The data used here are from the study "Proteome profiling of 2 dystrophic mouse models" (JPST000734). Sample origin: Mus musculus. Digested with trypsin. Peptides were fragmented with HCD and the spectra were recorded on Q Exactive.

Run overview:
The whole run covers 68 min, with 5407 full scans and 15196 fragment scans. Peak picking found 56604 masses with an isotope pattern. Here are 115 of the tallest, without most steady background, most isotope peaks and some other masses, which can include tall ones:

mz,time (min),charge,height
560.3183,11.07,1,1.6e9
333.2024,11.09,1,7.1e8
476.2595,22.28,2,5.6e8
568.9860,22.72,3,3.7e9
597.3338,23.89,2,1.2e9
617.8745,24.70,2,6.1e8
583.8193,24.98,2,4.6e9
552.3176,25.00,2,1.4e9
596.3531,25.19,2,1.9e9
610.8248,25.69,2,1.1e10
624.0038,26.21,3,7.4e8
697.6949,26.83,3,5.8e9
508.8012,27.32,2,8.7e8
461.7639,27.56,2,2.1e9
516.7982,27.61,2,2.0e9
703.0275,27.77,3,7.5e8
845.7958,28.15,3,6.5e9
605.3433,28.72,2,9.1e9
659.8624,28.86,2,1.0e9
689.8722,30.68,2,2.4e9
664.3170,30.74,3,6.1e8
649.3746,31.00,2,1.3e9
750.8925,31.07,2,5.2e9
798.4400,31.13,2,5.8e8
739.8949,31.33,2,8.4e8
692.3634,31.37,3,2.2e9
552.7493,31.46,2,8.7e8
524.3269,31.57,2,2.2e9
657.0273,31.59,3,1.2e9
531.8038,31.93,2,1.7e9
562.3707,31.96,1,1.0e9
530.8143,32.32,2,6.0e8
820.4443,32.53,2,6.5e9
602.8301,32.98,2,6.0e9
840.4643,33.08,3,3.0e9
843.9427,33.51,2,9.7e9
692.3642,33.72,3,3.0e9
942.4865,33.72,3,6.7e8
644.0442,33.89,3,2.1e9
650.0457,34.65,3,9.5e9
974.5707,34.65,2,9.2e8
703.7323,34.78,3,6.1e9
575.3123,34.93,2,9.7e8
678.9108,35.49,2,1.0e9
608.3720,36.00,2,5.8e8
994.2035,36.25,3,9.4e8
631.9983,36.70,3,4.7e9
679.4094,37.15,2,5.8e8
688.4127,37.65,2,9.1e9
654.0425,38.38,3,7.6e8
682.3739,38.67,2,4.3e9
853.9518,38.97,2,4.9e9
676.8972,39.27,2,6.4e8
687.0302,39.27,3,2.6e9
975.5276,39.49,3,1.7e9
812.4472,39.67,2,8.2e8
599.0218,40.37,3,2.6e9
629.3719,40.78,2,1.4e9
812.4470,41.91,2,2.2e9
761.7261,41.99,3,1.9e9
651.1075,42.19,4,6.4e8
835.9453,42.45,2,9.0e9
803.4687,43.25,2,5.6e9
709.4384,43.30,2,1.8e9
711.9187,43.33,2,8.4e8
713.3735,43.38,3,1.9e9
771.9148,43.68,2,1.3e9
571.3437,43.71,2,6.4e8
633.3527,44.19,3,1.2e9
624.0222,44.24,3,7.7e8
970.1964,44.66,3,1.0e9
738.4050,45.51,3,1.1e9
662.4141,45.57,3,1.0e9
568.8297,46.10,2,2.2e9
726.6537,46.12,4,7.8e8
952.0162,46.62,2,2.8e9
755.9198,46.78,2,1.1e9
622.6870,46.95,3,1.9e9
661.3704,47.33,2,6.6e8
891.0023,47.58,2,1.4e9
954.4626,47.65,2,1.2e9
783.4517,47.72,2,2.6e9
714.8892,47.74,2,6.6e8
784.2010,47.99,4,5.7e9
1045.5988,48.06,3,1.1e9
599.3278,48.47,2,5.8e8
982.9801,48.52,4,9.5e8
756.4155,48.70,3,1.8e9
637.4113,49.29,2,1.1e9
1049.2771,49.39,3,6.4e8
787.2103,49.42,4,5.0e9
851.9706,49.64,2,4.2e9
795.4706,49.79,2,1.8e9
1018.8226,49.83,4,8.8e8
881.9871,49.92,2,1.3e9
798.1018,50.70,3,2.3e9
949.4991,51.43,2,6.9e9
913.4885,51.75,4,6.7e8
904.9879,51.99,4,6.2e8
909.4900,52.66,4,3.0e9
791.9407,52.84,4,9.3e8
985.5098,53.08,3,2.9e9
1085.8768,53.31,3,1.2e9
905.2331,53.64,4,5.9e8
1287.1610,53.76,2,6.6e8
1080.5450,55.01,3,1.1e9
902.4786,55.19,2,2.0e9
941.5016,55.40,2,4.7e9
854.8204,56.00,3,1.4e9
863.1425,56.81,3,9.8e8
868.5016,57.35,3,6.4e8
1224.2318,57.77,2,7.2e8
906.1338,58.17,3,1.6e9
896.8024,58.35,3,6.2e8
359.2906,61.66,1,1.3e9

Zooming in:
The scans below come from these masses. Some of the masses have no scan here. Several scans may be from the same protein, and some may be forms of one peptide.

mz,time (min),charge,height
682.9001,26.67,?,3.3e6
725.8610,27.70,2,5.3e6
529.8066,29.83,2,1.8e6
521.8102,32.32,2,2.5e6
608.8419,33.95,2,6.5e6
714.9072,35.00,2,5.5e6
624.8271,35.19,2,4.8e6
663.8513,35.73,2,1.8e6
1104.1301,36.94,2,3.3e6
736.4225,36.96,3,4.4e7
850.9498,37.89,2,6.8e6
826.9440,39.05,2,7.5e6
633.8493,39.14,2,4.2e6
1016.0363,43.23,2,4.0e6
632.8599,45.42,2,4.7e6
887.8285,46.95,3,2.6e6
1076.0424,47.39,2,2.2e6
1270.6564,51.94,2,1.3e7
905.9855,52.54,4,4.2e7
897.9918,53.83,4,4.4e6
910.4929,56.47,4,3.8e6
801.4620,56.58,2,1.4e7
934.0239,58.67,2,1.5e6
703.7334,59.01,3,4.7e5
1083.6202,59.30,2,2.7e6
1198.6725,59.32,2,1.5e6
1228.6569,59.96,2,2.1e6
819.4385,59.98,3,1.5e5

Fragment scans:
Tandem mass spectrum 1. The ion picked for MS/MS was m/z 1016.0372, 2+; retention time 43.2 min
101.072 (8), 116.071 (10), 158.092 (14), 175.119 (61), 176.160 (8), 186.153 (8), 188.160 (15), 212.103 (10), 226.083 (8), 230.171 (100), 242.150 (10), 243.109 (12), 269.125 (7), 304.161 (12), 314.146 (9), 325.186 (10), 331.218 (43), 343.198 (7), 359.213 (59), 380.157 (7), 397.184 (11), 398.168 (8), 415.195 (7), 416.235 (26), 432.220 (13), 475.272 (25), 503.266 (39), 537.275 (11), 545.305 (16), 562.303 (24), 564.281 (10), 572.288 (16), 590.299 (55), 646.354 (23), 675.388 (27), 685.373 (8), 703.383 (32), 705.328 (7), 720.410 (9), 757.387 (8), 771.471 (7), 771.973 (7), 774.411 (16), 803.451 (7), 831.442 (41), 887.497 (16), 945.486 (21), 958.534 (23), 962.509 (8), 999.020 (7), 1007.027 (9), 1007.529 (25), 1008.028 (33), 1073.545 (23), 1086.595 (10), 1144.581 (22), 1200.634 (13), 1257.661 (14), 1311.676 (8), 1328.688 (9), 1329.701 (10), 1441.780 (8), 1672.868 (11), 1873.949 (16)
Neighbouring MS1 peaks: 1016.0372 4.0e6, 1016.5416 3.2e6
First choice: [+229.1629]-EGSSLQNQALQTLQER
Certainty: 0.99
Identified fragments: {"y1": 175.119, "y2": 304.161, "y3": 432.220, "y4": 545.305, "y5": 646.354, "y6": 774.411, "y7": 887.497, "y8": 958.534, "y9": 1086.595, "y10": 1200.634, "y11": 1328.688, "y12": 1441.780, "y15": 1672.868, "b1": 359.213, "b2": 416.235, "b3": 503.266, "b4": 590.299, "b5": 703.383, "b6": 831.442, "b7": 945.486, "b8": 1073.545, "b9": 1144.581, "b10": 1257.661, "y1-NH3": 158.092, "y3-NH3": 415.195, "y6-NH3": 757.387, "y11-NH3": 1311.676, "b4-H2O": 572.288, "b5-H2O": 685.373, "a1": 331.218, "a3": 475.272, "a4": 562.303, "a5": 675.388, "a6": 803.451, "precursor-H2O(2+)": 1007.027, "precursor-NH3(2+)": 1007.529, "internal LQ": 242.150, "internal QN": 243.109, "internal NQA": 314.146, "internal LQT-H2O": 325.186, "internal LQT": 343.198, "imm. Q": 101.072, "tag ion": 230.171, "precursor-NH3(2+) isotope": 1008.028, "y11 isotope": 1329.701}

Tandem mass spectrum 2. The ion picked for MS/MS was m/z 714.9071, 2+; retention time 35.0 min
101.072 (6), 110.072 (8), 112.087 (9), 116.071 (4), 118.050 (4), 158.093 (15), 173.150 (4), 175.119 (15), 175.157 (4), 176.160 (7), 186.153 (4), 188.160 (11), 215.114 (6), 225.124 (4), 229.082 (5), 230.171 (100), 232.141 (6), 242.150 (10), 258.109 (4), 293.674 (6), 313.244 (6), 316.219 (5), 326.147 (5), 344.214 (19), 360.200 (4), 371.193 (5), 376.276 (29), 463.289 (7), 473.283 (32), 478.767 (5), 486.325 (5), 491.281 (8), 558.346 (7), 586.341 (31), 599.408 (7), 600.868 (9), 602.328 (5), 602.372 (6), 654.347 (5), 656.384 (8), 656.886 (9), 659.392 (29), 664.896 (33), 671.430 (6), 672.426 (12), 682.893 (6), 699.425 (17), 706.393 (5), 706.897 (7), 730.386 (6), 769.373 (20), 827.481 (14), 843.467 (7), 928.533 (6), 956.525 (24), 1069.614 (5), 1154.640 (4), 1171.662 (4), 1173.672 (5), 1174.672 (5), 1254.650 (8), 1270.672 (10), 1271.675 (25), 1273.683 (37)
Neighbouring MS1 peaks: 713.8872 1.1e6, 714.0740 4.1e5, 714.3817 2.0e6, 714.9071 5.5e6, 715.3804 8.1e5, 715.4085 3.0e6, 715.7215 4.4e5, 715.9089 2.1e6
First choice: [+229.1629]-QK[+100.0160]LQELQGR
Certainty: 0.90
Identified fragments: {"y1": 175.119, "y2": 232.141, "y3": 360.200, "y4": 473.283, "y5": 602.328, "y6": 730.386, "y7": 843.467, "b2": 586.341, "b3": 699.425, "b4": 827.481, "b5": 956.525, "b5(2+)": 478.767, "b6": 1069.614, "y1-NH3": 158.093, "y2-NH3": 215.114, "a2": 558.346, "a3": 671.430, "a5": 928.533, "precursor-NH3(2+)": 706.393, "internal LQE": 371.193, "imm. Q": 101.072, "imm. R-NH3": 112.087, "tag ion": 230.171, "precursor-NH3(2+) isotope": 706.897}

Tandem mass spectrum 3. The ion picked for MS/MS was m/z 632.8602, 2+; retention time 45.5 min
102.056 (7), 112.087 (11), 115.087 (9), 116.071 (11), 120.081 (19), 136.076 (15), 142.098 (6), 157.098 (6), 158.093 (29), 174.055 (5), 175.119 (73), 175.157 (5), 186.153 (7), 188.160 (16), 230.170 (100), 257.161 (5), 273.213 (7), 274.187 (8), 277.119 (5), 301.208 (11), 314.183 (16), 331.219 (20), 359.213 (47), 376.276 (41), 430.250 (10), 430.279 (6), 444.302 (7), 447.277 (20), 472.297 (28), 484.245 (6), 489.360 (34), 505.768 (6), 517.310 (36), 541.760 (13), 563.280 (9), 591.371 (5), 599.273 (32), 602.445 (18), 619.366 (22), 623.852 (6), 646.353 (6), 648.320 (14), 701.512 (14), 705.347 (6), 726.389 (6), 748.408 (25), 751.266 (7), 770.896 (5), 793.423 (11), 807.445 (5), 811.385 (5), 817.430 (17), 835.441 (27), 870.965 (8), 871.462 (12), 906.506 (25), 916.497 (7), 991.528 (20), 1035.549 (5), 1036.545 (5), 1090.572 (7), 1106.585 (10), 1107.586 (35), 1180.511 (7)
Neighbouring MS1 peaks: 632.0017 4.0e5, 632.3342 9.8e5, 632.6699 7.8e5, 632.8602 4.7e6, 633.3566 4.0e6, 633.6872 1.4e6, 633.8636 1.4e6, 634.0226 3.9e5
First choice: [+229.1629]-ELFESVGVR
Certainty: 0.99
Identified fragments: {"y1": 175.119, "y2": 274.187, "y4": 430.279, "y5": 517.310, "y6": 646.353, "y7": 793.423, "y8": 906.506, "b1": 359.213, "b2": 472.297, "b3": 619.366, "b4": 748.408, "b5": 835.441, "b7": 991.528, "y1-NH3": 158.093, "y2-NH3": 257.161, "y3-NH3": 314.183, "b5-H2O": 817.430, "b6-H2O": 916.497, "a1": 331.219, "a2": 444.302, "a3": 591.371, "a5": 807.445, "precursor-H2O(2+)": 623.852, "internal VG": 157.098, "internal FE": 277.119, "imm. E": 102.056, "imm. R-NH3": 112.087, "imm. F": 120.081, "tag ion": 230.170}

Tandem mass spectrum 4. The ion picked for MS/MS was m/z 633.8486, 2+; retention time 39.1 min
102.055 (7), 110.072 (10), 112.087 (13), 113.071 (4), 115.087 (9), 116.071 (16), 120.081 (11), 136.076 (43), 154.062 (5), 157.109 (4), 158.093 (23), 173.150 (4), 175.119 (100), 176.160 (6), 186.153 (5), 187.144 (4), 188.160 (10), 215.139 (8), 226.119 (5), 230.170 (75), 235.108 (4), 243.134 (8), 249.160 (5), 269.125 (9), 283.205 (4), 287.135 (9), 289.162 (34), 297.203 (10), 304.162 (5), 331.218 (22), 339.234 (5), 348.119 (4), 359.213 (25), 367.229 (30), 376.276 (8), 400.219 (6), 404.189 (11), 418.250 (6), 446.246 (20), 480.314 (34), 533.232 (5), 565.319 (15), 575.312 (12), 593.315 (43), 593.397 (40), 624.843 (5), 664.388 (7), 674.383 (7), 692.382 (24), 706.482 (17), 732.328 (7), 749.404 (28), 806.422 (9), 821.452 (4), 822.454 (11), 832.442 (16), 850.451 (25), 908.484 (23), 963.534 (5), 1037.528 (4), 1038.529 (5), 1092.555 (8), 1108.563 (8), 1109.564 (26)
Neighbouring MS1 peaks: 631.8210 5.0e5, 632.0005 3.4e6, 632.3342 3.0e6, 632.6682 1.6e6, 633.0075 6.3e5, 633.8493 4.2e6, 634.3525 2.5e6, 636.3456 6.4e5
First choice: [+229.1629]-ESFVGTLER
Certainty: 0.99
Identified fragments: {"y1": 175.119, "y2": 304.162, "y5": 575.312, "y6": 674.383, "y7": 821.452, "y8": 908.484, "b1": 359.213, "b2": 446.246, "b3": 593.315, "b4": 692.382, "b5": 749.404, "b6": 850.451, "b7": 963.534, "y1-H2O": 157.109, "y1-NH3": 158.093, "y2-NH3": 287.135, "y3-NH3": 400.219, "b6-H2O": 832.442, "a1": 331.218, "a2": 418.250, "a3": 565.319, "a4": 664.388, "a6": 822.454, "precursor-H2O(2+)": 624.843, "internal TL-CO": 187.144, "internal TL": 215.139, "internal SF": 235.108, "internal LE": 243.134, "imm. E": 102.055, "imm. R-NH3": 112.087, "imm. F": 120.081, "tag ion": 230.170}
Apparently also in the isolation window: [+229.1629]-HILIYSDVAQEDGGR (3+), giving y3 289.162, y4 404.189, b2 480.314, y5 533.232, b3 593.397, b4 706.482, y7 732.328

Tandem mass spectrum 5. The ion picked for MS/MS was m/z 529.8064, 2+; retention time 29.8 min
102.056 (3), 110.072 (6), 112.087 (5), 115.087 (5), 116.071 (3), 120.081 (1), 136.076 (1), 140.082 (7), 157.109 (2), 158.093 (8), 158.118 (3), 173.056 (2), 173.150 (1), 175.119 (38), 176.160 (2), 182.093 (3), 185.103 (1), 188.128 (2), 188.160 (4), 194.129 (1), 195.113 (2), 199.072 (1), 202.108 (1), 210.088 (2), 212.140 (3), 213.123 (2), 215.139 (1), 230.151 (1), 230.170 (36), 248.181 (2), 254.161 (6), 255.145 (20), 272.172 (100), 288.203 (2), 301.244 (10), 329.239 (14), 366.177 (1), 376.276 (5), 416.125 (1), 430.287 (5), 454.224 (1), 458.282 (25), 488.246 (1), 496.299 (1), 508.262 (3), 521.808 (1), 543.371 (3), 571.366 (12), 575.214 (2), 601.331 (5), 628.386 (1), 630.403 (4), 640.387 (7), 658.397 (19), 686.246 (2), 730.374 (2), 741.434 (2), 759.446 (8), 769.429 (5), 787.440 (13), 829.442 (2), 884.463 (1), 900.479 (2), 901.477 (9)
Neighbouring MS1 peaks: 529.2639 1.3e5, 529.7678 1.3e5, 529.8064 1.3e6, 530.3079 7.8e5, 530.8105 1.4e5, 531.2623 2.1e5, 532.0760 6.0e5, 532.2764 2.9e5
First choice: [+229.1629]-VELSEPR
Certainty: 0.99
Identified fragments: {"y1": 175.119, "y2": 272.172, "y4": 488.246, "y5": 601.331, "y6": 730.374, "b1": 329.239, "b2": 458.282, "b3": 571.366, "b4": 658.397, "b5": 787.440, "y1-H2O": 157.109, "y1-NH3": 158.093, "y2-H2O": 254.161, "y2-NH3": 255.145, "b4-H2O": 640.387, "b5-H2O": 769.429, "a1": 301.244, "a2": 430.287, "a3": 543.371, "a4": 630.403, "a5": 759.446, "imm. E": 102.056, "imm. R-NH3": 112.087, "tag ion": 230.170}

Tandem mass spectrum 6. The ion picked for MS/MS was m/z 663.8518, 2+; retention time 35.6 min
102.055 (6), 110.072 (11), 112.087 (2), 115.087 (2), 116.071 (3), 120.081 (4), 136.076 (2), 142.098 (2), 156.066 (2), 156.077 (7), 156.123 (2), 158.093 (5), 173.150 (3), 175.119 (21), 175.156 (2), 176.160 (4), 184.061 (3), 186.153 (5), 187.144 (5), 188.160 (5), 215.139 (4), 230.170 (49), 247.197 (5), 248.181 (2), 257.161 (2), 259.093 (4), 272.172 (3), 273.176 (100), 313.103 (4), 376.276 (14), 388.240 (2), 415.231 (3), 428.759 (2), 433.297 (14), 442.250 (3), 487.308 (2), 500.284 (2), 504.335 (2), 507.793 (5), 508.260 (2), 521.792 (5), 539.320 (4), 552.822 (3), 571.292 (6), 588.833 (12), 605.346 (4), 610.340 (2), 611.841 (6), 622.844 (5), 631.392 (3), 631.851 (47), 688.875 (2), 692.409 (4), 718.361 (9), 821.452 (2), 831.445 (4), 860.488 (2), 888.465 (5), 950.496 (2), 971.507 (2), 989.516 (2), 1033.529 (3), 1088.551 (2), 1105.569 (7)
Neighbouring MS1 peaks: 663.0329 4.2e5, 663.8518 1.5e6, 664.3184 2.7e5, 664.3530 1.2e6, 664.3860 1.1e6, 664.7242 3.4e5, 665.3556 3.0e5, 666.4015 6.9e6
First choice: [+229.1629]-M[+15.9949]EEFIGTVR
Certainty: 0.98
Identified fragments: {"y1": 175.119, "y5(2+)": 273.176, "y6": 692.409, "y7": 821.452, "y8": 950.496, "y1-NH3": 158.093, "y2-NH3": 257.161, "y4-NH3": 415.231, "b2-CH4SO": 442.250, "b3-CH4SO": 571.292, "b4-CH4SO": 718.361, "b5-CH4SO": 831.445, "b6-CH4SO": 888.465, "b7-CH4SO": 989.516, "precursor-CH4SO(2+)": 631.851, "imm. E": 102.055, "imm. R-NH3": 112.087, "imm. F": 120.081, "tag ion": 230.170}

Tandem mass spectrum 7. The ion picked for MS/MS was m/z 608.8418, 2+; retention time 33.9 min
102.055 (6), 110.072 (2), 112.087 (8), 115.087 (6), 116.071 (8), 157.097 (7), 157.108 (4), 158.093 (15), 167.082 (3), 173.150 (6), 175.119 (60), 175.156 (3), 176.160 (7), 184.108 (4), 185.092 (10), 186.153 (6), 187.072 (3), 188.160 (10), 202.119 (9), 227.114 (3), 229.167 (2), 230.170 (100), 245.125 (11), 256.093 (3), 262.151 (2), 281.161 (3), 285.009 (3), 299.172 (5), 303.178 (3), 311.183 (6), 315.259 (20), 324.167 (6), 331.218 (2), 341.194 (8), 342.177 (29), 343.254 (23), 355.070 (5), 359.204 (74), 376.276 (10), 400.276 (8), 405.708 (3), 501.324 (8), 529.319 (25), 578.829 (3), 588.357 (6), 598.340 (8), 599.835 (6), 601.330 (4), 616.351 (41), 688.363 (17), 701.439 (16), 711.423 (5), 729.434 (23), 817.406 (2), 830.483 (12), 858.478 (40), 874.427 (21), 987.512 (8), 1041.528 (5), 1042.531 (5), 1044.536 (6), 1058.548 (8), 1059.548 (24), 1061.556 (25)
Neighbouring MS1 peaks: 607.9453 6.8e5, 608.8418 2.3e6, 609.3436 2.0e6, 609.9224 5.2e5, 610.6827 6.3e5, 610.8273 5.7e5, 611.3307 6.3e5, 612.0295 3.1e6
First choice: [+229.1629]-LGESLEPSR
Certainty: 0.99
Identified fragments: {"y1": 175.119, "y2": 262.151, "y3": 359.204, "y5": 601.330, "y6": 688.363, "y7": 817.406, "y8": 874.427, "b1": 343.254, "b2": 400.276, "b3": 529.319, "b4": 616.351, "b5": 729.434, "b6": 858.478, "y1-H2O": 157.108, "y1-NH3": 158.093, "y2-NH3": 245.125, "y3-H2O": 341.194, "y3-NH3": 342.177, "b4-H2O": 598.340, "b5-H2O": 711.423, "a1": 315.259, "a3": 501.324, "a4": 588.357, "a5": 701.439, "a6": 830.483, "precursor-H2O(2+)": 599.835, "internal PS-CO": 157.097, "internal PS-H2O": 167.082, "internal PS": 185.092, "internal GE": 187.072, "imm. E": 102.055, "imm. R-NH3": 112.087, "tag ion": 230.170}

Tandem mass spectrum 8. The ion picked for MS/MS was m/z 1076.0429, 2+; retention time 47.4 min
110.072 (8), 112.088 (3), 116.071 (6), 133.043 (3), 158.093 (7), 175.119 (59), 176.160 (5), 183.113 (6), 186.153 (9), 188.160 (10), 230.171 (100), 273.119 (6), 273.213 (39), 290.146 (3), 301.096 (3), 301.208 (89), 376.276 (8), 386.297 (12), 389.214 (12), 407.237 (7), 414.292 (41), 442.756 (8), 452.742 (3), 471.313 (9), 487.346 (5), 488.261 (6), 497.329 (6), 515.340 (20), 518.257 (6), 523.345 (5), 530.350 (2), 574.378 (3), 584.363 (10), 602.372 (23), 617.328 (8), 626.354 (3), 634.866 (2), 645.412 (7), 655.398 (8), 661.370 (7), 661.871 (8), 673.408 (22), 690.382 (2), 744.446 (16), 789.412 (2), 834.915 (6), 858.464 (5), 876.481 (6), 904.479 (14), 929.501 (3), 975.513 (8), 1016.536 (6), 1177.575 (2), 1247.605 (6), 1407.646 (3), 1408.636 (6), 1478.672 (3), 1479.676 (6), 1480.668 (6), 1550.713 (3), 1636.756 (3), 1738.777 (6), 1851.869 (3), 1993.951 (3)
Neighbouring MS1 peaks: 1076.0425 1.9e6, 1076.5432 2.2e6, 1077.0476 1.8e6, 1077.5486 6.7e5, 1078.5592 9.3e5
First choice: [+229.1629]-ALTSAAC[+57.0215]AC[+57.0215]SALQVEVDR
Certainty: 0.99
Identified fragments: {"y1": 175.119, "y2": 290.146, "y3": 389.214, "y4": 518.257, "y5": 617.328, "y7": 858.464, "y8": 929.501, "y9": 1016.536, "y11": 1247.605, "y12": 1407.646, "y13": 1478.672, "y15": 1636.756, "b1": 301.208, "b2": 414.292, "b3": 515.340, "b4": 602.372, "b5": 673.408, "b6": 744.446, "b7": 904.479, "b8": 975.513, "y1-NH3": 158.093, "y2-NH3": 273.119, "b3-H2O": 497.329, "b4-H2O": 584.363, "b5-H2O": 655.398, "a1": 273.213, "a2": 386.297, "a3": 487.346, "a4": 574.378, "a5": 645.412, "a7": 876.481, "imm. R-NH3": 112.088, "imm. C(cam)": 133.043, "tag ion": 230.171}

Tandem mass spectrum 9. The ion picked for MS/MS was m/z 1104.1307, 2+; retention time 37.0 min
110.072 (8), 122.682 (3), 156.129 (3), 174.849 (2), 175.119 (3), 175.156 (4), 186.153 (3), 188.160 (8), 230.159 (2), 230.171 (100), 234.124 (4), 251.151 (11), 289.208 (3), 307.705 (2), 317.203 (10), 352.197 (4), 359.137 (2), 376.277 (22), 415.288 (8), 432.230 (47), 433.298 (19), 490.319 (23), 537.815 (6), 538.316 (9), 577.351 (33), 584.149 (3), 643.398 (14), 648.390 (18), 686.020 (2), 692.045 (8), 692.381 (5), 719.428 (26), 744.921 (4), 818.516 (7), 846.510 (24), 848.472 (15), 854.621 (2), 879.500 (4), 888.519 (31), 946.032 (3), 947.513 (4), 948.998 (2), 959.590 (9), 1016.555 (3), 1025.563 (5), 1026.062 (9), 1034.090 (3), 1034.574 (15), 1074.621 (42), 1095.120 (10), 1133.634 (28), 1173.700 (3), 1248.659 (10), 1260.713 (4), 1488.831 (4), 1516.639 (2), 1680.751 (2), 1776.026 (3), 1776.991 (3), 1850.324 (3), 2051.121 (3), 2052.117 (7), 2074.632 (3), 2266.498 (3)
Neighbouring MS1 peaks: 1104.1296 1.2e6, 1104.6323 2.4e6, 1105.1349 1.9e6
First choice: [+229.1629]-SDGK[+229.1629]IDVSVEAASGGK[+229.1629]
Certainty: 0.99
Identified fragments: {"y1": 376.277, "y2": 433.298, "y3": 490.319, "y4": 577.351, "y5": 648.390, "y6": 719.428, "y7": 848.472, "y9": 1034.574, "y10": 1133.634, "y11": 1248.659, "y14": 1776.026, "y14(2+)": 888.519, "y15(2+)": 946.032, "b1": 317.203, "b2": 432.230, "b4": 846.510, "b5": 959.590, "b6": 1074.621, "b7": 1173.700, "b8": 1260.713, "b10": 1488.831, "b10(2+)": 744.921, "y2-H2O": 415.288, "y9-H2O": 1016.555, "a1": 289.208, "a4": 818.516, "precursor-H2O(2+)": 1095.120, "internal DGK[+229.1629]I": 643.398, "tag ion": 230.171}

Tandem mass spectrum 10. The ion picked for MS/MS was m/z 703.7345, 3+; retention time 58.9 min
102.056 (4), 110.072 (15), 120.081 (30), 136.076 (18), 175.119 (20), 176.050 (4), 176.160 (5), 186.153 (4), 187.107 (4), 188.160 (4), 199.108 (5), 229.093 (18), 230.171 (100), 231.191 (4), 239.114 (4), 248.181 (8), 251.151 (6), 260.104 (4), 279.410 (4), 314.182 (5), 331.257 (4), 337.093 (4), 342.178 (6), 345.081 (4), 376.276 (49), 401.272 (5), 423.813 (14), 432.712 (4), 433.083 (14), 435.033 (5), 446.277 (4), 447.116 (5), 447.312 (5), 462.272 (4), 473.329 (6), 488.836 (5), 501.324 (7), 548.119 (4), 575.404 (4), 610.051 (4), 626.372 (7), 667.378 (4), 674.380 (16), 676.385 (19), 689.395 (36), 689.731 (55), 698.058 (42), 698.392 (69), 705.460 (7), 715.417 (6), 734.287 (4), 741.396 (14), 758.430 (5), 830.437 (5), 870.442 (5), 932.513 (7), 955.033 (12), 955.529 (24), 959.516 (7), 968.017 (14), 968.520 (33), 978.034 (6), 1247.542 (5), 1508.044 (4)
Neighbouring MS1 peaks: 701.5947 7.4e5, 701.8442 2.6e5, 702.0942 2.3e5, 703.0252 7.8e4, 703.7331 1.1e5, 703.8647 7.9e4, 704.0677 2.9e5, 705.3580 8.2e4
First choice: no peptide assigned

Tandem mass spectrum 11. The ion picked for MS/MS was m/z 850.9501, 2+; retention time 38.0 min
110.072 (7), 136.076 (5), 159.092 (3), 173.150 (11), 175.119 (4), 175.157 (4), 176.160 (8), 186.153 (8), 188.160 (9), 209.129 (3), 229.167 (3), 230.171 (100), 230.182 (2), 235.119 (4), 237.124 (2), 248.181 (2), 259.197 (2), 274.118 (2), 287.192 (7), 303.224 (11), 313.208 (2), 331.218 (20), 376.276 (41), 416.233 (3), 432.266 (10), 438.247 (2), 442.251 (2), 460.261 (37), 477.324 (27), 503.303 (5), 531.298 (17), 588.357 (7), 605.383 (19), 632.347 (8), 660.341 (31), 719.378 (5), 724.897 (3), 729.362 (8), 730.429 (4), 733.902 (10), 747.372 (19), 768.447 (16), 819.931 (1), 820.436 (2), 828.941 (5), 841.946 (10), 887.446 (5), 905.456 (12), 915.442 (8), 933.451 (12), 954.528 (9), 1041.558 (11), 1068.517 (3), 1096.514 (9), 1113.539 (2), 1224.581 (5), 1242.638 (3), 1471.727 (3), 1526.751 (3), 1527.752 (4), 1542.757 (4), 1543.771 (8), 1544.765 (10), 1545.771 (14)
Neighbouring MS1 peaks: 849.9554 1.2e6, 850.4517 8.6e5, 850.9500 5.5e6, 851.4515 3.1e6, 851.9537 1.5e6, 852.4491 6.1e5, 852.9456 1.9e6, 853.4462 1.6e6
First choice: [+229.1629]-TEAESWYQTK[+229.1629]
Certainty: 0.99
Identified fragments: {"y1": 376.276, "y2": 477.324, "y3": 605.383, "y4": 768.447, "y5": 954.528, "y6": 1041.558, "b1": 331.218, "b2": 460.261, "b3": 531.298, "b4": 660.341, "b5": 747.372, "b6": 933.451, "b7": 1096.514, "b8": 1224.581, "y3-NH3": 588.357, "b2-H2O": 442.251, "b5-H2O": 729.362, "b6-H2O": 915.442, "a1": 303.224, "a2": 432.266, "a3": 503.303, "a4": 632.347, "a5": 719.378, "a6": 905.456, "a7": 1068.517, "precursor-H2O(2+)": 841.946, "internal SW": 274.118, "imm. Y": 136.076, "imm. W": 159.092, "tag ion": 230.171}

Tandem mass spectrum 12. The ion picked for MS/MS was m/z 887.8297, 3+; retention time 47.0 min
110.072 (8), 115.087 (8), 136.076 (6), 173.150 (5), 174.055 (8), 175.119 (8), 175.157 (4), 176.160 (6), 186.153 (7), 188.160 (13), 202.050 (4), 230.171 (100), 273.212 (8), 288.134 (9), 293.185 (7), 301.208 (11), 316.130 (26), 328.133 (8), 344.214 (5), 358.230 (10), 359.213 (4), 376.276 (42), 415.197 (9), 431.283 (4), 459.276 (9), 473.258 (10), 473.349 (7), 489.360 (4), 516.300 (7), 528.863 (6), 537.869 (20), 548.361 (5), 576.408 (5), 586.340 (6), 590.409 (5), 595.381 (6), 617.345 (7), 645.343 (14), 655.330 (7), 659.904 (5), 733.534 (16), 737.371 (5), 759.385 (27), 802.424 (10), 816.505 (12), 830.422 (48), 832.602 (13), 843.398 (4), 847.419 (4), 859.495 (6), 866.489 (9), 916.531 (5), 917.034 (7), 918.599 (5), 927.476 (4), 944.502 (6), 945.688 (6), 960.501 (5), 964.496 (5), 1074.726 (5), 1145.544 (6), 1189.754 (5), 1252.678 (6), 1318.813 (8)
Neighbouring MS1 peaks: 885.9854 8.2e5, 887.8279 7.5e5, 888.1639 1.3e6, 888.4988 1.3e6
First choice: [+229.1629]-AGTGENAPW[+31.9898]VVEDELVK[+229.1629]K[+229.1629]
Certainty: 0.90
Identified fragments: {"y1": 376.276, "y2": 733.534, "y3": 832.602, "y4": 945.688, "y4(2+)": 473.349, "y5": 1074.726, "y5(2+)": 537.869, "y6": 1189.754, "y6(2+)": 595.381, "y7": 1318.813, "y7(2+)": 659.904, "y11(2+)": 916.531, "b1": 301.208, "b2": 358.230, "b3": 459.276, "b4": 516.300, "b5": 645.343, "b6": 759.385, "b7": 830.422, "b8": 927.476, "b9": 1145.544, "y5-H2O(2+)": 528.863, "y10-NH3(2+)": 859.495, "a1": 273.212, "a3": 431.283, "a5": 617.345, "a7": 802.424, "internal PW[+31.9898]-CO": 288.134, "internal PW[+31.9898]": 316.130, "internal PW[+31.9898]V": 415.197, "tag ion": 230.171, "y11(2+) isotope": 917.034}

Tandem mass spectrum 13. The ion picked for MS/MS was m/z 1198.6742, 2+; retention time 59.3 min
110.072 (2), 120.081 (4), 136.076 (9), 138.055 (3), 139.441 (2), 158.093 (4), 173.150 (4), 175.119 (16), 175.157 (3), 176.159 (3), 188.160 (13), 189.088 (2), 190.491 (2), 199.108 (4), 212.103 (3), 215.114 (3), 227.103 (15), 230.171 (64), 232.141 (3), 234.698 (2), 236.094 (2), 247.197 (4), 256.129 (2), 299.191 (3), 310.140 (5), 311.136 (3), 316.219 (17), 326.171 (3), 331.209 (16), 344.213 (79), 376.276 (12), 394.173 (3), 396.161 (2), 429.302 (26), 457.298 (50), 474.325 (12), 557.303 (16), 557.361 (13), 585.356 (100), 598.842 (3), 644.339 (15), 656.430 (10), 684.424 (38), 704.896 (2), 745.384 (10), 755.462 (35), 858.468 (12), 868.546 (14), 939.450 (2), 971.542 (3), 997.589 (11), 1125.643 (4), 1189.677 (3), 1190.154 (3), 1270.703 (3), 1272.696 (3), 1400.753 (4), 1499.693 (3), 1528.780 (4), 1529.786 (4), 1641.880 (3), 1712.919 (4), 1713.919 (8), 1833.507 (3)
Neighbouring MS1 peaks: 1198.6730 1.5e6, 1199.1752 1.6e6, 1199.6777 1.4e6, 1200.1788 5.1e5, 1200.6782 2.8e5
First choice: [+229.1629]-NLQVALEQAQTILTSPEVGR
Certainty: 0.99
Identified fragments: {"y1": 175.119, "y2": 232.141, "y3": 331.209, "y5": 557.303, "y6": 644.339, "y7": 745.384, "y8": 858.468, "y15": 1641.880, "y16": 1712.919, "b1": 344.213, "b2": 457.298, "b3": 585.356, "b4": 684.424, "b5": 755.462, "b6": 868.546, "b7": 997.589, "b8": 1125.643, "y1-NH3": 158.093, "y2-NH3": 215.114, "a1": 316.219, "a2": 429.302, "a3": 557.361, "a4": 656.430, "precursor-H2O(2+)": 1189.677, "precursor-NH3(2+)": 1190.154, "internal TS": 189.088, "internal PE-CO": 199.108, "internal PE": 227.103, "internal PEV": 326.171, "tag ion": 230.171, "y16 isotope": 1713.919}

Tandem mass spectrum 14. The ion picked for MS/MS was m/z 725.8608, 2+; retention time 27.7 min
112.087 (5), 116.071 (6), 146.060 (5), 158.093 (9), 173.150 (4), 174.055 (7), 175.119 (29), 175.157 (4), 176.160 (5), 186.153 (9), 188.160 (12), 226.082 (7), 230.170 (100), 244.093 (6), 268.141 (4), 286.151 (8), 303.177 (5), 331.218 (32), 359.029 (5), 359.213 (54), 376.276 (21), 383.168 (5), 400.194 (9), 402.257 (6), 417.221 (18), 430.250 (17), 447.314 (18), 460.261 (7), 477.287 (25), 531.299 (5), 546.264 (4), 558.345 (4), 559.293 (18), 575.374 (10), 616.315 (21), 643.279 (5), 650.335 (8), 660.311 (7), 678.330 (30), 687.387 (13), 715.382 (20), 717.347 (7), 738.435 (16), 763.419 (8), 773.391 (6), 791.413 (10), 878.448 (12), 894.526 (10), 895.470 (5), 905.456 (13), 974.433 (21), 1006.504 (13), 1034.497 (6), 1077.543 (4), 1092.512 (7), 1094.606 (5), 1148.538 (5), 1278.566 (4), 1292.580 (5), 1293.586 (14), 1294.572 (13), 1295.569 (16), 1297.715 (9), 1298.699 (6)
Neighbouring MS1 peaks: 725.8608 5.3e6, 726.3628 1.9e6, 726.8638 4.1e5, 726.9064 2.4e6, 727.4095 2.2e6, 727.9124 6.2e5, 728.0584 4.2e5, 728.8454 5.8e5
First choice: [+229.1629]-ETW[+31.9898]LNENQR
Certainty: 0.90
Identified fragments: {"y1": 175.119, "y2": 303.177, "y3": 417.221, "y4": 546.264, "y5": 660.311, "y6": 773.391, "y8": 1092.512, "b1": 359.213, "b2": 460.261, "b3": 678.330, "b4": 791.413, "b5": 905.456, "b6": 1034.497, "b7": 1148.538, "y1-NH3": 158.093, "y2-NH3": 286.151, "y3-NH3": 400.194, "y5-NH3": 643.279, "y7-NH3": 974.433, "a1": 331.218, "a3": 650.335, "a4": 763.419, "a6": 1006.504, "precursor-NH3(2+)": 717.347, "imm. R-NH3": 112.087, "tag ion": 230.170}

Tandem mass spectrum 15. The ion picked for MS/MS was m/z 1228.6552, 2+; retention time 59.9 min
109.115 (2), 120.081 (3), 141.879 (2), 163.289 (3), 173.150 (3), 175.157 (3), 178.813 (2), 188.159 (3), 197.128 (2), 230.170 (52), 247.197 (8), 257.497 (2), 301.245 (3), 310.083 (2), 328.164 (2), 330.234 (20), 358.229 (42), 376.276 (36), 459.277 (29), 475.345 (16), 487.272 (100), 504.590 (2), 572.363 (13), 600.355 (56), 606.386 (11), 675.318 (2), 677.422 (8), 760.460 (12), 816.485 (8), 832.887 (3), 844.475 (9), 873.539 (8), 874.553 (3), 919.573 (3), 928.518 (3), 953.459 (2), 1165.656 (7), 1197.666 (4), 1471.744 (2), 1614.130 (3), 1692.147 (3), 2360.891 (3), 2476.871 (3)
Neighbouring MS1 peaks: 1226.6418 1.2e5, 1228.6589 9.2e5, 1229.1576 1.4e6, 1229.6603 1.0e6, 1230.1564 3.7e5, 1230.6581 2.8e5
First choice: [+229.1629]-QELPFM[+15.9949]ATENIIM[+15.9949]AMVK[+229.1629]
Certainty: 0.99
Identified fragments: {"y1": 376.276, "y2": 475.345, "y3": 606.386, "y4": 677.422, "b1": 358.229, "b2": 487.272, "b3": 600.355, "b5": 844.475, "y5-CH4SO": 760.460, "y6-CH4SO": 873.539, "a1": 330.234, "a2": 459.277, "a3": 572.363, "a5": 816.485, "imm. F": 120.081, "tag ion": 230.170}

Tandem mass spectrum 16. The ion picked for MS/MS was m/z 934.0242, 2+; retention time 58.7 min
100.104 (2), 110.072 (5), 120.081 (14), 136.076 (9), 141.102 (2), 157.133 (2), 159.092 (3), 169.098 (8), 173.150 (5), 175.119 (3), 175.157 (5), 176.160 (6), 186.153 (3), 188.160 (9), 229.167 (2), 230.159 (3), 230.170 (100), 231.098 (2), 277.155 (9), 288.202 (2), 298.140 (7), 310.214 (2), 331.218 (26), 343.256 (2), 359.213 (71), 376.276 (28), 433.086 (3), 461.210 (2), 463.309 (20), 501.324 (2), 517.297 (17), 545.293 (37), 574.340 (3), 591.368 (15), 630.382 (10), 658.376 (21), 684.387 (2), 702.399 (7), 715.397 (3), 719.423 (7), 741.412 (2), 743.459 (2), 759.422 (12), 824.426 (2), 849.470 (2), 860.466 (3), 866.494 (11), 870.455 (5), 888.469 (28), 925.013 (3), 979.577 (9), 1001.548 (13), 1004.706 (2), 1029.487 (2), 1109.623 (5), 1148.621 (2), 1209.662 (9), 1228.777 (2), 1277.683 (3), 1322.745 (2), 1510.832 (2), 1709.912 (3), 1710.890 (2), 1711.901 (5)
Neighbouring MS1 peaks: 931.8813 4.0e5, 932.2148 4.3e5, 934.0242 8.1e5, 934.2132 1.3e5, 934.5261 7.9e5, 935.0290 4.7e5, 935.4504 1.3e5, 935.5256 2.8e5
First choice: [+229.1629]-EWLTELFQQSK[+229.1629]
Certainty: 0.99
Identified fragments: {"y1": 376.276, "y2": 463.309, "y3": 591.368, "y4": 719.423, "y5": 866.494, "y6": 979.577, "y8": 1209.662, "y9": 1322.745, "b1": 359.213, "b2": 545.293, "b3": 658.376, "b4": 759.422, "b5": 888.469, "b6": 1001.548, "b7": 1148.621, "y3-NH3": 574.340, "y4-NH3": 702.399, "y5-NH3": 849.470, "b4-H2O": 741.412, "b5-H2O": 870.455, "a1": 331.218, "a2": 517.297, "a3": 630.382, "a5": 860.466, "precursor-H2O(2+)": 925.013, "internal TE": 231.098, "imm. F": 120.081, "imm. W": 159.092, "tag ion": 230.170}

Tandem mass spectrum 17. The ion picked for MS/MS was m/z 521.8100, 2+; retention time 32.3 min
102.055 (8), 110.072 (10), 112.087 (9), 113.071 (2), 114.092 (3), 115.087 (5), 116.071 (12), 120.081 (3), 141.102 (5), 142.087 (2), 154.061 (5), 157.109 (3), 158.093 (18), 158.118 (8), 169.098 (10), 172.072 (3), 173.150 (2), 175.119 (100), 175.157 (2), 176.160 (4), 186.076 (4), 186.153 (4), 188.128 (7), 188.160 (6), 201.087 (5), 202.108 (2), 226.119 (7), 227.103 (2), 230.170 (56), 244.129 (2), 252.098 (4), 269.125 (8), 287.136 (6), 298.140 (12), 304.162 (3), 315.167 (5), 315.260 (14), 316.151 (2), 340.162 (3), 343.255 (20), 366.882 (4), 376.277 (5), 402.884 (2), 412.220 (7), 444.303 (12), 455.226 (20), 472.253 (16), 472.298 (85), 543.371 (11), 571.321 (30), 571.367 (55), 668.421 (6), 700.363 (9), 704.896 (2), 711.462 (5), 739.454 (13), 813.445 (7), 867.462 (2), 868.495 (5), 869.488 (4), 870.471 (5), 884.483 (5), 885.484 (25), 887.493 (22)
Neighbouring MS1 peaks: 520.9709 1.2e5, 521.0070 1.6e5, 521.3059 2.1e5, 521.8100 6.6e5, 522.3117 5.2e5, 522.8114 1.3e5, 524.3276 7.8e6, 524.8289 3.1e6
First choice: [+229.1629]-LEVPAER
Certainty: 0.99
Identified fragments: {"y1": 175.119, "y2": 304.162, "y4": 472.253, "y5": 571.321, "y6": 700.363, "b1": 343.255, "b2": 472.298, "b3": 571.367, "b4": 668.421, "b5": 739.454, "b6": 868.495, "y1-H2O": 157.109, "y1-NH3": 158.093, "y2-NH3": 287.136, "y4-NH3": 455.226, "a1": 315.260, "a2": 444.303, "a3": 543.371, "a5": 711.462, "internal PA-CO": 141.102, "internal PA": 169.098, "internal AE": 201.087, "internal PAE": 298.140, "imm. E": 102.055, "imm. R-NH3": 112.087, "tag ion": 230.170}

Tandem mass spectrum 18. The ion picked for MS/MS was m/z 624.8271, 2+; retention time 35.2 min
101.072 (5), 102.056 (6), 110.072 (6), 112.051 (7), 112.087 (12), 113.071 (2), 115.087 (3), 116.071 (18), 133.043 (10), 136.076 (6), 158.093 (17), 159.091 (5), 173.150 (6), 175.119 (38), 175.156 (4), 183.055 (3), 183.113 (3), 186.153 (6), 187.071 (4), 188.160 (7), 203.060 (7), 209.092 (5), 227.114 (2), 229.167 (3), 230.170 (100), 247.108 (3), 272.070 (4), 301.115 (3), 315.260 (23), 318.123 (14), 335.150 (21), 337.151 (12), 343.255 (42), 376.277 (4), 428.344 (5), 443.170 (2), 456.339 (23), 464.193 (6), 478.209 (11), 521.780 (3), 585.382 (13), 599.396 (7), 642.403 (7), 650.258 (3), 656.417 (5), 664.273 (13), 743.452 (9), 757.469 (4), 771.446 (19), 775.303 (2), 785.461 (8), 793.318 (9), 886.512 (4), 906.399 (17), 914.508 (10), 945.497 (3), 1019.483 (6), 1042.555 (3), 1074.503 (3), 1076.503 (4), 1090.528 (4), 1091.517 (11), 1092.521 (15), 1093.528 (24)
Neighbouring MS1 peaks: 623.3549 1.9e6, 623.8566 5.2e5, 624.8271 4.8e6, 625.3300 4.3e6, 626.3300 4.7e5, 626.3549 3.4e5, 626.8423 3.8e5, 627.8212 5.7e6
First choice: [+229.1629]-LLEGEE[+14.0157]C[+57.0215]R
Certainty: 0.50
Lower-ranked matches: [+229.1629]-LLEGE[+14.0157]EC[+57.0215]R, 0.35
Too few site-determining ions to place the modification firmly.
Identified fragments (first sequence): {"y1": 175.119, "y2": 335.150, "y3": 478.209, "y5": 664.273, "y6": 793.318, "y7": 906.399, "b1": 343.255, "b2": 456.339, "b3": 585.382, "b4": 642.403, "b5": 771.446, "b6": 914.508, "y1-NH3": 158.093, "y2-NH3": 318.123, "y6-H2O": 775.303, "a1": 315.260, "a2": 428.344, "a5": 743.452, "a6": 886.512, "internal EG": 187.071, "imm. E": 102.056, "imm. R-NH3": 112.087, "imm. C(cam)": 133.043, "tag ion": 230.170}

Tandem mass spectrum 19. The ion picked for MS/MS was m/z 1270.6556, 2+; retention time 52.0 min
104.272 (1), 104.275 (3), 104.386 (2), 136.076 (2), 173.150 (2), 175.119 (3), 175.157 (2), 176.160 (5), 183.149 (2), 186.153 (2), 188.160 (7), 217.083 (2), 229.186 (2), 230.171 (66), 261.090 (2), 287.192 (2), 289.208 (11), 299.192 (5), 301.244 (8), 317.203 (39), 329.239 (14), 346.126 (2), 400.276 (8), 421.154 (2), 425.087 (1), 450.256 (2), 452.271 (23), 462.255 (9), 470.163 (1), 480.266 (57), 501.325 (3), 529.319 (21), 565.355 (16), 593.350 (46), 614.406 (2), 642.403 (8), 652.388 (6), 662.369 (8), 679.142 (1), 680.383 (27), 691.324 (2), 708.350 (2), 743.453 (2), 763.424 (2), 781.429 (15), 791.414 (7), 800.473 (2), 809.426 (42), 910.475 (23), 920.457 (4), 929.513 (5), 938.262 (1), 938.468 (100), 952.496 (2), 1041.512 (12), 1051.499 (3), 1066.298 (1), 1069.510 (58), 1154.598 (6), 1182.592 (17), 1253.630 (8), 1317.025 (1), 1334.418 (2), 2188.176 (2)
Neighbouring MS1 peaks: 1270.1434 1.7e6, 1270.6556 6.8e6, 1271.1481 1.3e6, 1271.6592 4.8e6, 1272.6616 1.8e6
First choice: [+229.1629]-VAEITGEIQQYQNQPYC[+57.0215]LR at M+1
Certainty: 0.80
Identified fragments: {"y1": 175.119, "y5": 708.350, "b1": 329.239, "b2": 400.276, "b3": 529.319, "b4": 642.403, "b5": 743.453, "b6": 800.473, "b7": 929.513, "y5-NH3": 691.324, "a1": 301.244, "a3": 501.325, "a4": 614.406, "imm. Y": 136.076, "tag ion": 230.171}

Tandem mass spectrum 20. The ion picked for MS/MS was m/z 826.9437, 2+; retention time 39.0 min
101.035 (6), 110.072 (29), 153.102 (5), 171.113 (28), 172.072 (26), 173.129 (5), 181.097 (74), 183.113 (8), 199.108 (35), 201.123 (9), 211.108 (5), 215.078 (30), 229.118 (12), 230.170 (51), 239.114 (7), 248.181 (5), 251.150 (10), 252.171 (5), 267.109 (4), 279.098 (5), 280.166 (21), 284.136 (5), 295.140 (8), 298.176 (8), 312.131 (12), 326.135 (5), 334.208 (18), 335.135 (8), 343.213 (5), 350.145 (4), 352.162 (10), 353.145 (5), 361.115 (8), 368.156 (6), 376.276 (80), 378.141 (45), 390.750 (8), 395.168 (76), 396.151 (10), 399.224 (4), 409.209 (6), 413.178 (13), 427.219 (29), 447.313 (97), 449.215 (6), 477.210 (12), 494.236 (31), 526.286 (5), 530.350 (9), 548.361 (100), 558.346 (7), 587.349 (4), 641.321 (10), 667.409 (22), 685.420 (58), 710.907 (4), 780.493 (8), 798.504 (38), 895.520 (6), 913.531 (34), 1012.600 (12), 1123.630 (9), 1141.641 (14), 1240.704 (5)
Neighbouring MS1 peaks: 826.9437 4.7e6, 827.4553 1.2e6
First choice: unknown

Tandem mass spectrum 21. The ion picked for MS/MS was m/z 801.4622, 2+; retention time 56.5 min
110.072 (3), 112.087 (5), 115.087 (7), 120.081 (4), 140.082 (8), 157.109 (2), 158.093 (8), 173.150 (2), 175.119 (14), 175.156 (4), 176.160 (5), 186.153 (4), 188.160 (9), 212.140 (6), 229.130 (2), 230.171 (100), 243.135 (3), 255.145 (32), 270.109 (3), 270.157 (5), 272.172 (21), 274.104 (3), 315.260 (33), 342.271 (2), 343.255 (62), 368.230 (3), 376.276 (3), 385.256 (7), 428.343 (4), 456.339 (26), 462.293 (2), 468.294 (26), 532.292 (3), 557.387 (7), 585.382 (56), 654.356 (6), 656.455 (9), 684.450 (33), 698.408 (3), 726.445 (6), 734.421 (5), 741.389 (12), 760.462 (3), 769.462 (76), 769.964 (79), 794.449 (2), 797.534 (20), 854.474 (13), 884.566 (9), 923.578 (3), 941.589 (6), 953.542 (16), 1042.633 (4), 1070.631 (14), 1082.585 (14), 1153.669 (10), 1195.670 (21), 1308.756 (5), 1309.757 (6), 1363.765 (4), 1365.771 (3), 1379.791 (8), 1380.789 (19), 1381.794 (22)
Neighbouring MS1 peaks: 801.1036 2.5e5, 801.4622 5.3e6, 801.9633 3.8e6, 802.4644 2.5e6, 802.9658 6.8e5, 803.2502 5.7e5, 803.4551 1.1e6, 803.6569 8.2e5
First choice: [+229.1629]-LLEVLSGEM[+15.9949]LPR
Certainty: 0.99
Identified fragments: {"y1": 175.119, "y2": 272.172, "y3": 385.256, "y4": 532.292, "b1": 343.255, "b2": 456.339, "b3": 585.382, "b4": 684.450, "b5": 797.534, "b6": 884.566, "b7": 941.589, "b8": 1070.631, "y1-H2O": 157.109, "y1-NH3": 158.093, "y2-NH3": 255.145, "y3-NH3": 368.230, "y4-CH4SO": 468.294, "y6-CH4SO": 654.356, "y7-CH4SO": 741.389, "y8-CH4SO": 854.474, "y9-CH4SO": 953.542, "y10-CH4SO": 1082.585, "y11-CH4SO": 1195.670, "b7-H2O": 923.578, "b9-CH4SO": 1153.669, "a1": 315.260, "a2": 428.343, "a3": 557.387, "a4": 656.455, "a8": 1042.633, "precursor-CH4SO(2+)": 769.462, "internal SGE": 274.104, "imm. R-NH3": 112.087, "tag ion": 230.171, "precursor-CH4SO(2+) isotope": 769.964}

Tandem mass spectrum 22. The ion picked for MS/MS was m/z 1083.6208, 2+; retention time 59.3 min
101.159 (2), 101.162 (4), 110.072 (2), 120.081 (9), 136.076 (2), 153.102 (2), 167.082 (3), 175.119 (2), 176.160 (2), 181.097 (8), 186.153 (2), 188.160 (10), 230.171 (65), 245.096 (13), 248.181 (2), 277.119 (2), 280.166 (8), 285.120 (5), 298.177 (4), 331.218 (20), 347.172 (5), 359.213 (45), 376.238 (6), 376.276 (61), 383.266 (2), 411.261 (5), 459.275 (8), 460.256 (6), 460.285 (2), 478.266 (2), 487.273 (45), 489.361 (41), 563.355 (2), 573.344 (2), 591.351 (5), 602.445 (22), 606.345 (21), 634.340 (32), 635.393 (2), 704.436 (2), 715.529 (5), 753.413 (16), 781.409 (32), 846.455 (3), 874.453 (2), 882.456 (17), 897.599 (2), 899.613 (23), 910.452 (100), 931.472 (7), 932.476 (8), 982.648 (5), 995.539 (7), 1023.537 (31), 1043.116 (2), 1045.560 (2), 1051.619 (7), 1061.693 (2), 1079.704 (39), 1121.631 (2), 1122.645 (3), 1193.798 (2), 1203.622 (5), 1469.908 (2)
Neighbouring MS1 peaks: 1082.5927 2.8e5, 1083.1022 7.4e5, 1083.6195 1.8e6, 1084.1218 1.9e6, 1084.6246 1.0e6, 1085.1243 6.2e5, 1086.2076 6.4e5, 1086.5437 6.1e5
First choice: [+229.1629]-EQFFEIPM[+15.9949]PSIILK[+229.1629]
Certainty: 0.99
Identified fragments: {"y1": 376.276, "y2": 489.361, "y3": 602.445, "y4": 715.529, "y6": 899.613, "b1": 359.213, "b2": 487.273, "b3": 634.340, "b4": 781.409, "b5": 910.452, "b6": 1023.537, "y7-CH4SO": 982.648, "y8-CH4SO": 1079.704, "y8-H2O(2+)": 563.355, "b8-CH4SO": 1203.622, "a1": 331.218, "a2": 459.275, "a3": 606.345, "a4": 753.413, "a5": 882.456, "a6": 995.539, "precursor-CH4SO(2+)": 1051.619, "internal PM[+15.9949]": 245.096, "internal FE": 277.119, "internal PSI-H2O": 280.166, "internal PSI": 298.177, "internal PSII": 411.261, "imm. F": 120.081, "tag ion": 230.171}

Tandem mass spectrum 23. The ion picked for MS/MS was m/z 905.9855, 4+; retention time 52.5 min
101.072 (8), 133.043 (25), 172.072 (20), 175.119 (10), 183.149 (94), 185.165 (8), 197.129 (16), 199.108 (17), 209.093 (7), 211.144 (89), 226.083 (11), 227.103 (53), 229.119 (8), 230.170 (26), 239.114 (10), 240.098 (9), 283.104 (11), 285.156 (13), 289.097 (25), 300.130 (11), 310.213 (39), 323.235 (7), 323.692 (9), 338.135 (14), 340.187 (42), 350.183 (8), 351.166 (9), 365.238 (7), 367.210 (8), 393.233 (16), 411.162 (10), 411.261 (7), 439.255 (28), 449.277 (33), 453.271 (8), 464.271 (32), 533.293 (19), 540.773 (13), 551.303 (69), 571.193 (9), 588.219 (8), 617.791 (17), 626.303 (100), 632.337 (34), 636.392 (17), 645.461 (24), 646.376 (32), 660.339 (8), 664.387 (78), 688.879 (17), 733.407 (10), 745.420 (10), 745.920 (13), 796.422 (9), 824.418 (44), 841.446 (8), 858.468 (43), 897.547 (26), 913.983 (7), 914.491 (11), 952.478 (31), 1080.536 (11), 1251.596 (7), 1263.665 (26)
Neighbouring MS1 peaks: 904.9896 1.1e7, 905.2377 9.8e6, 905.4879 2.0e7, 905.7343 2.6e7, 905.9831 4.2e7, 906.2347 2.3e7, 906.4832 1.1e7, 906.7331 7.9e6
First choice: none found

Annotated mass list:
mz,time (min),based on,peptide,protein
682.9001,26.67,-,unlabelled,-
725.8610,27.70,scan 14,[+229.1629]-ETW[+31.9898]LNENQR,Sptb
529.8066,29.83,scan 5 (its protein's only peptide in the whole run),[+229.1629]-VELSEPR,Mcm3 (rests on one peptide)
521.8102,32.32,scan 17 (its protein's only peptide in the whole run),[+229.1629]-LEVPAER,Rasal2 (rests on one peptide)
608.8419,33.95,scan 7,[+229.1629]-LGESLEPSR,Syne1
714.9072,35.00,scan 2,[+229.1629]-QK[+100.0160]LQELQGR,Apoa1
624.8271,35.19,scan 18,[+229.1629]-LLEGEE[+14.0157]C[+57.0215]R (site uncertain),"Krt5 (or a close relative), a contaminant"
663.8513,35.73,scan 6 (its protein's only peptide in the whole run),[+229.1629]-M[+15.9949]EEFIGTVR,Sos1 (rests on one peptide)
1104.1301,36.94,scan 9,[+229.1629]-SDGK[+229.1629]IDVSVEAASGGK[+229.1629],Dld
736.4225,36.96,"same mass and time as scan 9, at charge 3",[+229.1629]-SDGK[+229.1629]IDVSVEAASGGK[+229.1629],Dld
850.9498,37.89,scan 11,[+229.1629]-TEAESWYQTK[+229.1629],"Krt5 (or a close relative), a contaminant"
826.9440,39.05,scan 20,unlabelled,-
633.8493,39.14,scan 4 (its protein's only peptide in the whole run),[+229.1629]-ESFVGTLER,Dstyk (rests on one peptide)
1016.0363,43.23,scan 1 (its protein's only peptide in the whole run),[+229.1629]-EGSSLQNQALQTLQER,Golga5 (rests on one peptide)
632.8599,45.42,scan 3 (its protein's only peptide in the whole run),[+229.1629]-ELFESVGVR,Sacs (rests on one peptide)
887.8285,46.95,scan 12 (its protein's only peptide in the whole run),[+229.1629]-AGTGENAPW[+31.9898]VVEDELVK[+229.1629]K[+229.1629],Baz1b (rests on one peptide)
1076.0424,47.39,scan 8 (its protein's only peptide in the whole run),[+229.1629]-ALTSAAC[+57.0215]AC[+57.0215]SALQVEVDR,Nek9 (rests on one peptide)
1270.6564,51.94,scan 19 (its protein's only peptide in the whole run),[+229.1629]-VAEITGEIQQYQNQPYC[+57.0215]LR at M+1 (uncertain),"Sos1 (or a close relative), if the peptide is right (rests on one peptide)"
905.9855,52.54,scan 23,unlabelled,-
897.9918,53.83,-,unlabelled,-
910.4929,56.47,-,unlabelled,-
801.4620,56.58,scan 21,[+229.1629]-LLEVLSGEM[+15.9949]LPR,Sptb
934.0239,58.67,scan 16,[+229.1629]-EWLTELFQQSK[+229.1629],Eif4g2
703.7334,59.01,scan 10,unlabelled,-
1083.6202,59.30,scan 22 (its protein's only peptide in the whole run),[+229.1629]-EQFFEIPM[+15.9949]PSIILK[+229.1629],Gdpd1 (rests on one peptide)
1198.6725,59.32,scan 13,[+229.1629]-NLQVALEQAQTILTSPEVGR,Syne1
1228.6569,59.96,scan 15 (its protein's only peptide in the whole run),[+229.1629]-QELPFM[+15.9949]ATENIIM[+15.9949]AMVK[+229.1629],Adsl (rests on one peptide)
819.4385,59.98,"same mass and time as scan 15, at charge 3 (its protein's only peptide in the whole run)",[+229.1629]-QELPFM[+15.9949]ATENIIM[+15.9949]AMVK[+229.1629],Adsl (rests on one peptide)

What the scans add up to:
- Scans 7 and 13: 2 peptides of Nesprin-1 (Syne1, Q6ZWR6). These scans cover residues 5641-5660 and 5995-6003 of its 8799 residues.
- Scans 11 and 18: 2 peptides of Keratin, type II cytoskeletal 5 (Krt5, Q922U2), a common contaminant. These scans cover residues 349-358 and 467-474 of its 580 residues. 1 of the peptides could also come from a close relative.
- Scans 14 and 21: 2 peptides of Spectrin beta chain, erythrocytic (Sptb, P15508). These scans cover residues 91-102 and 427-435 of its 2128 residues.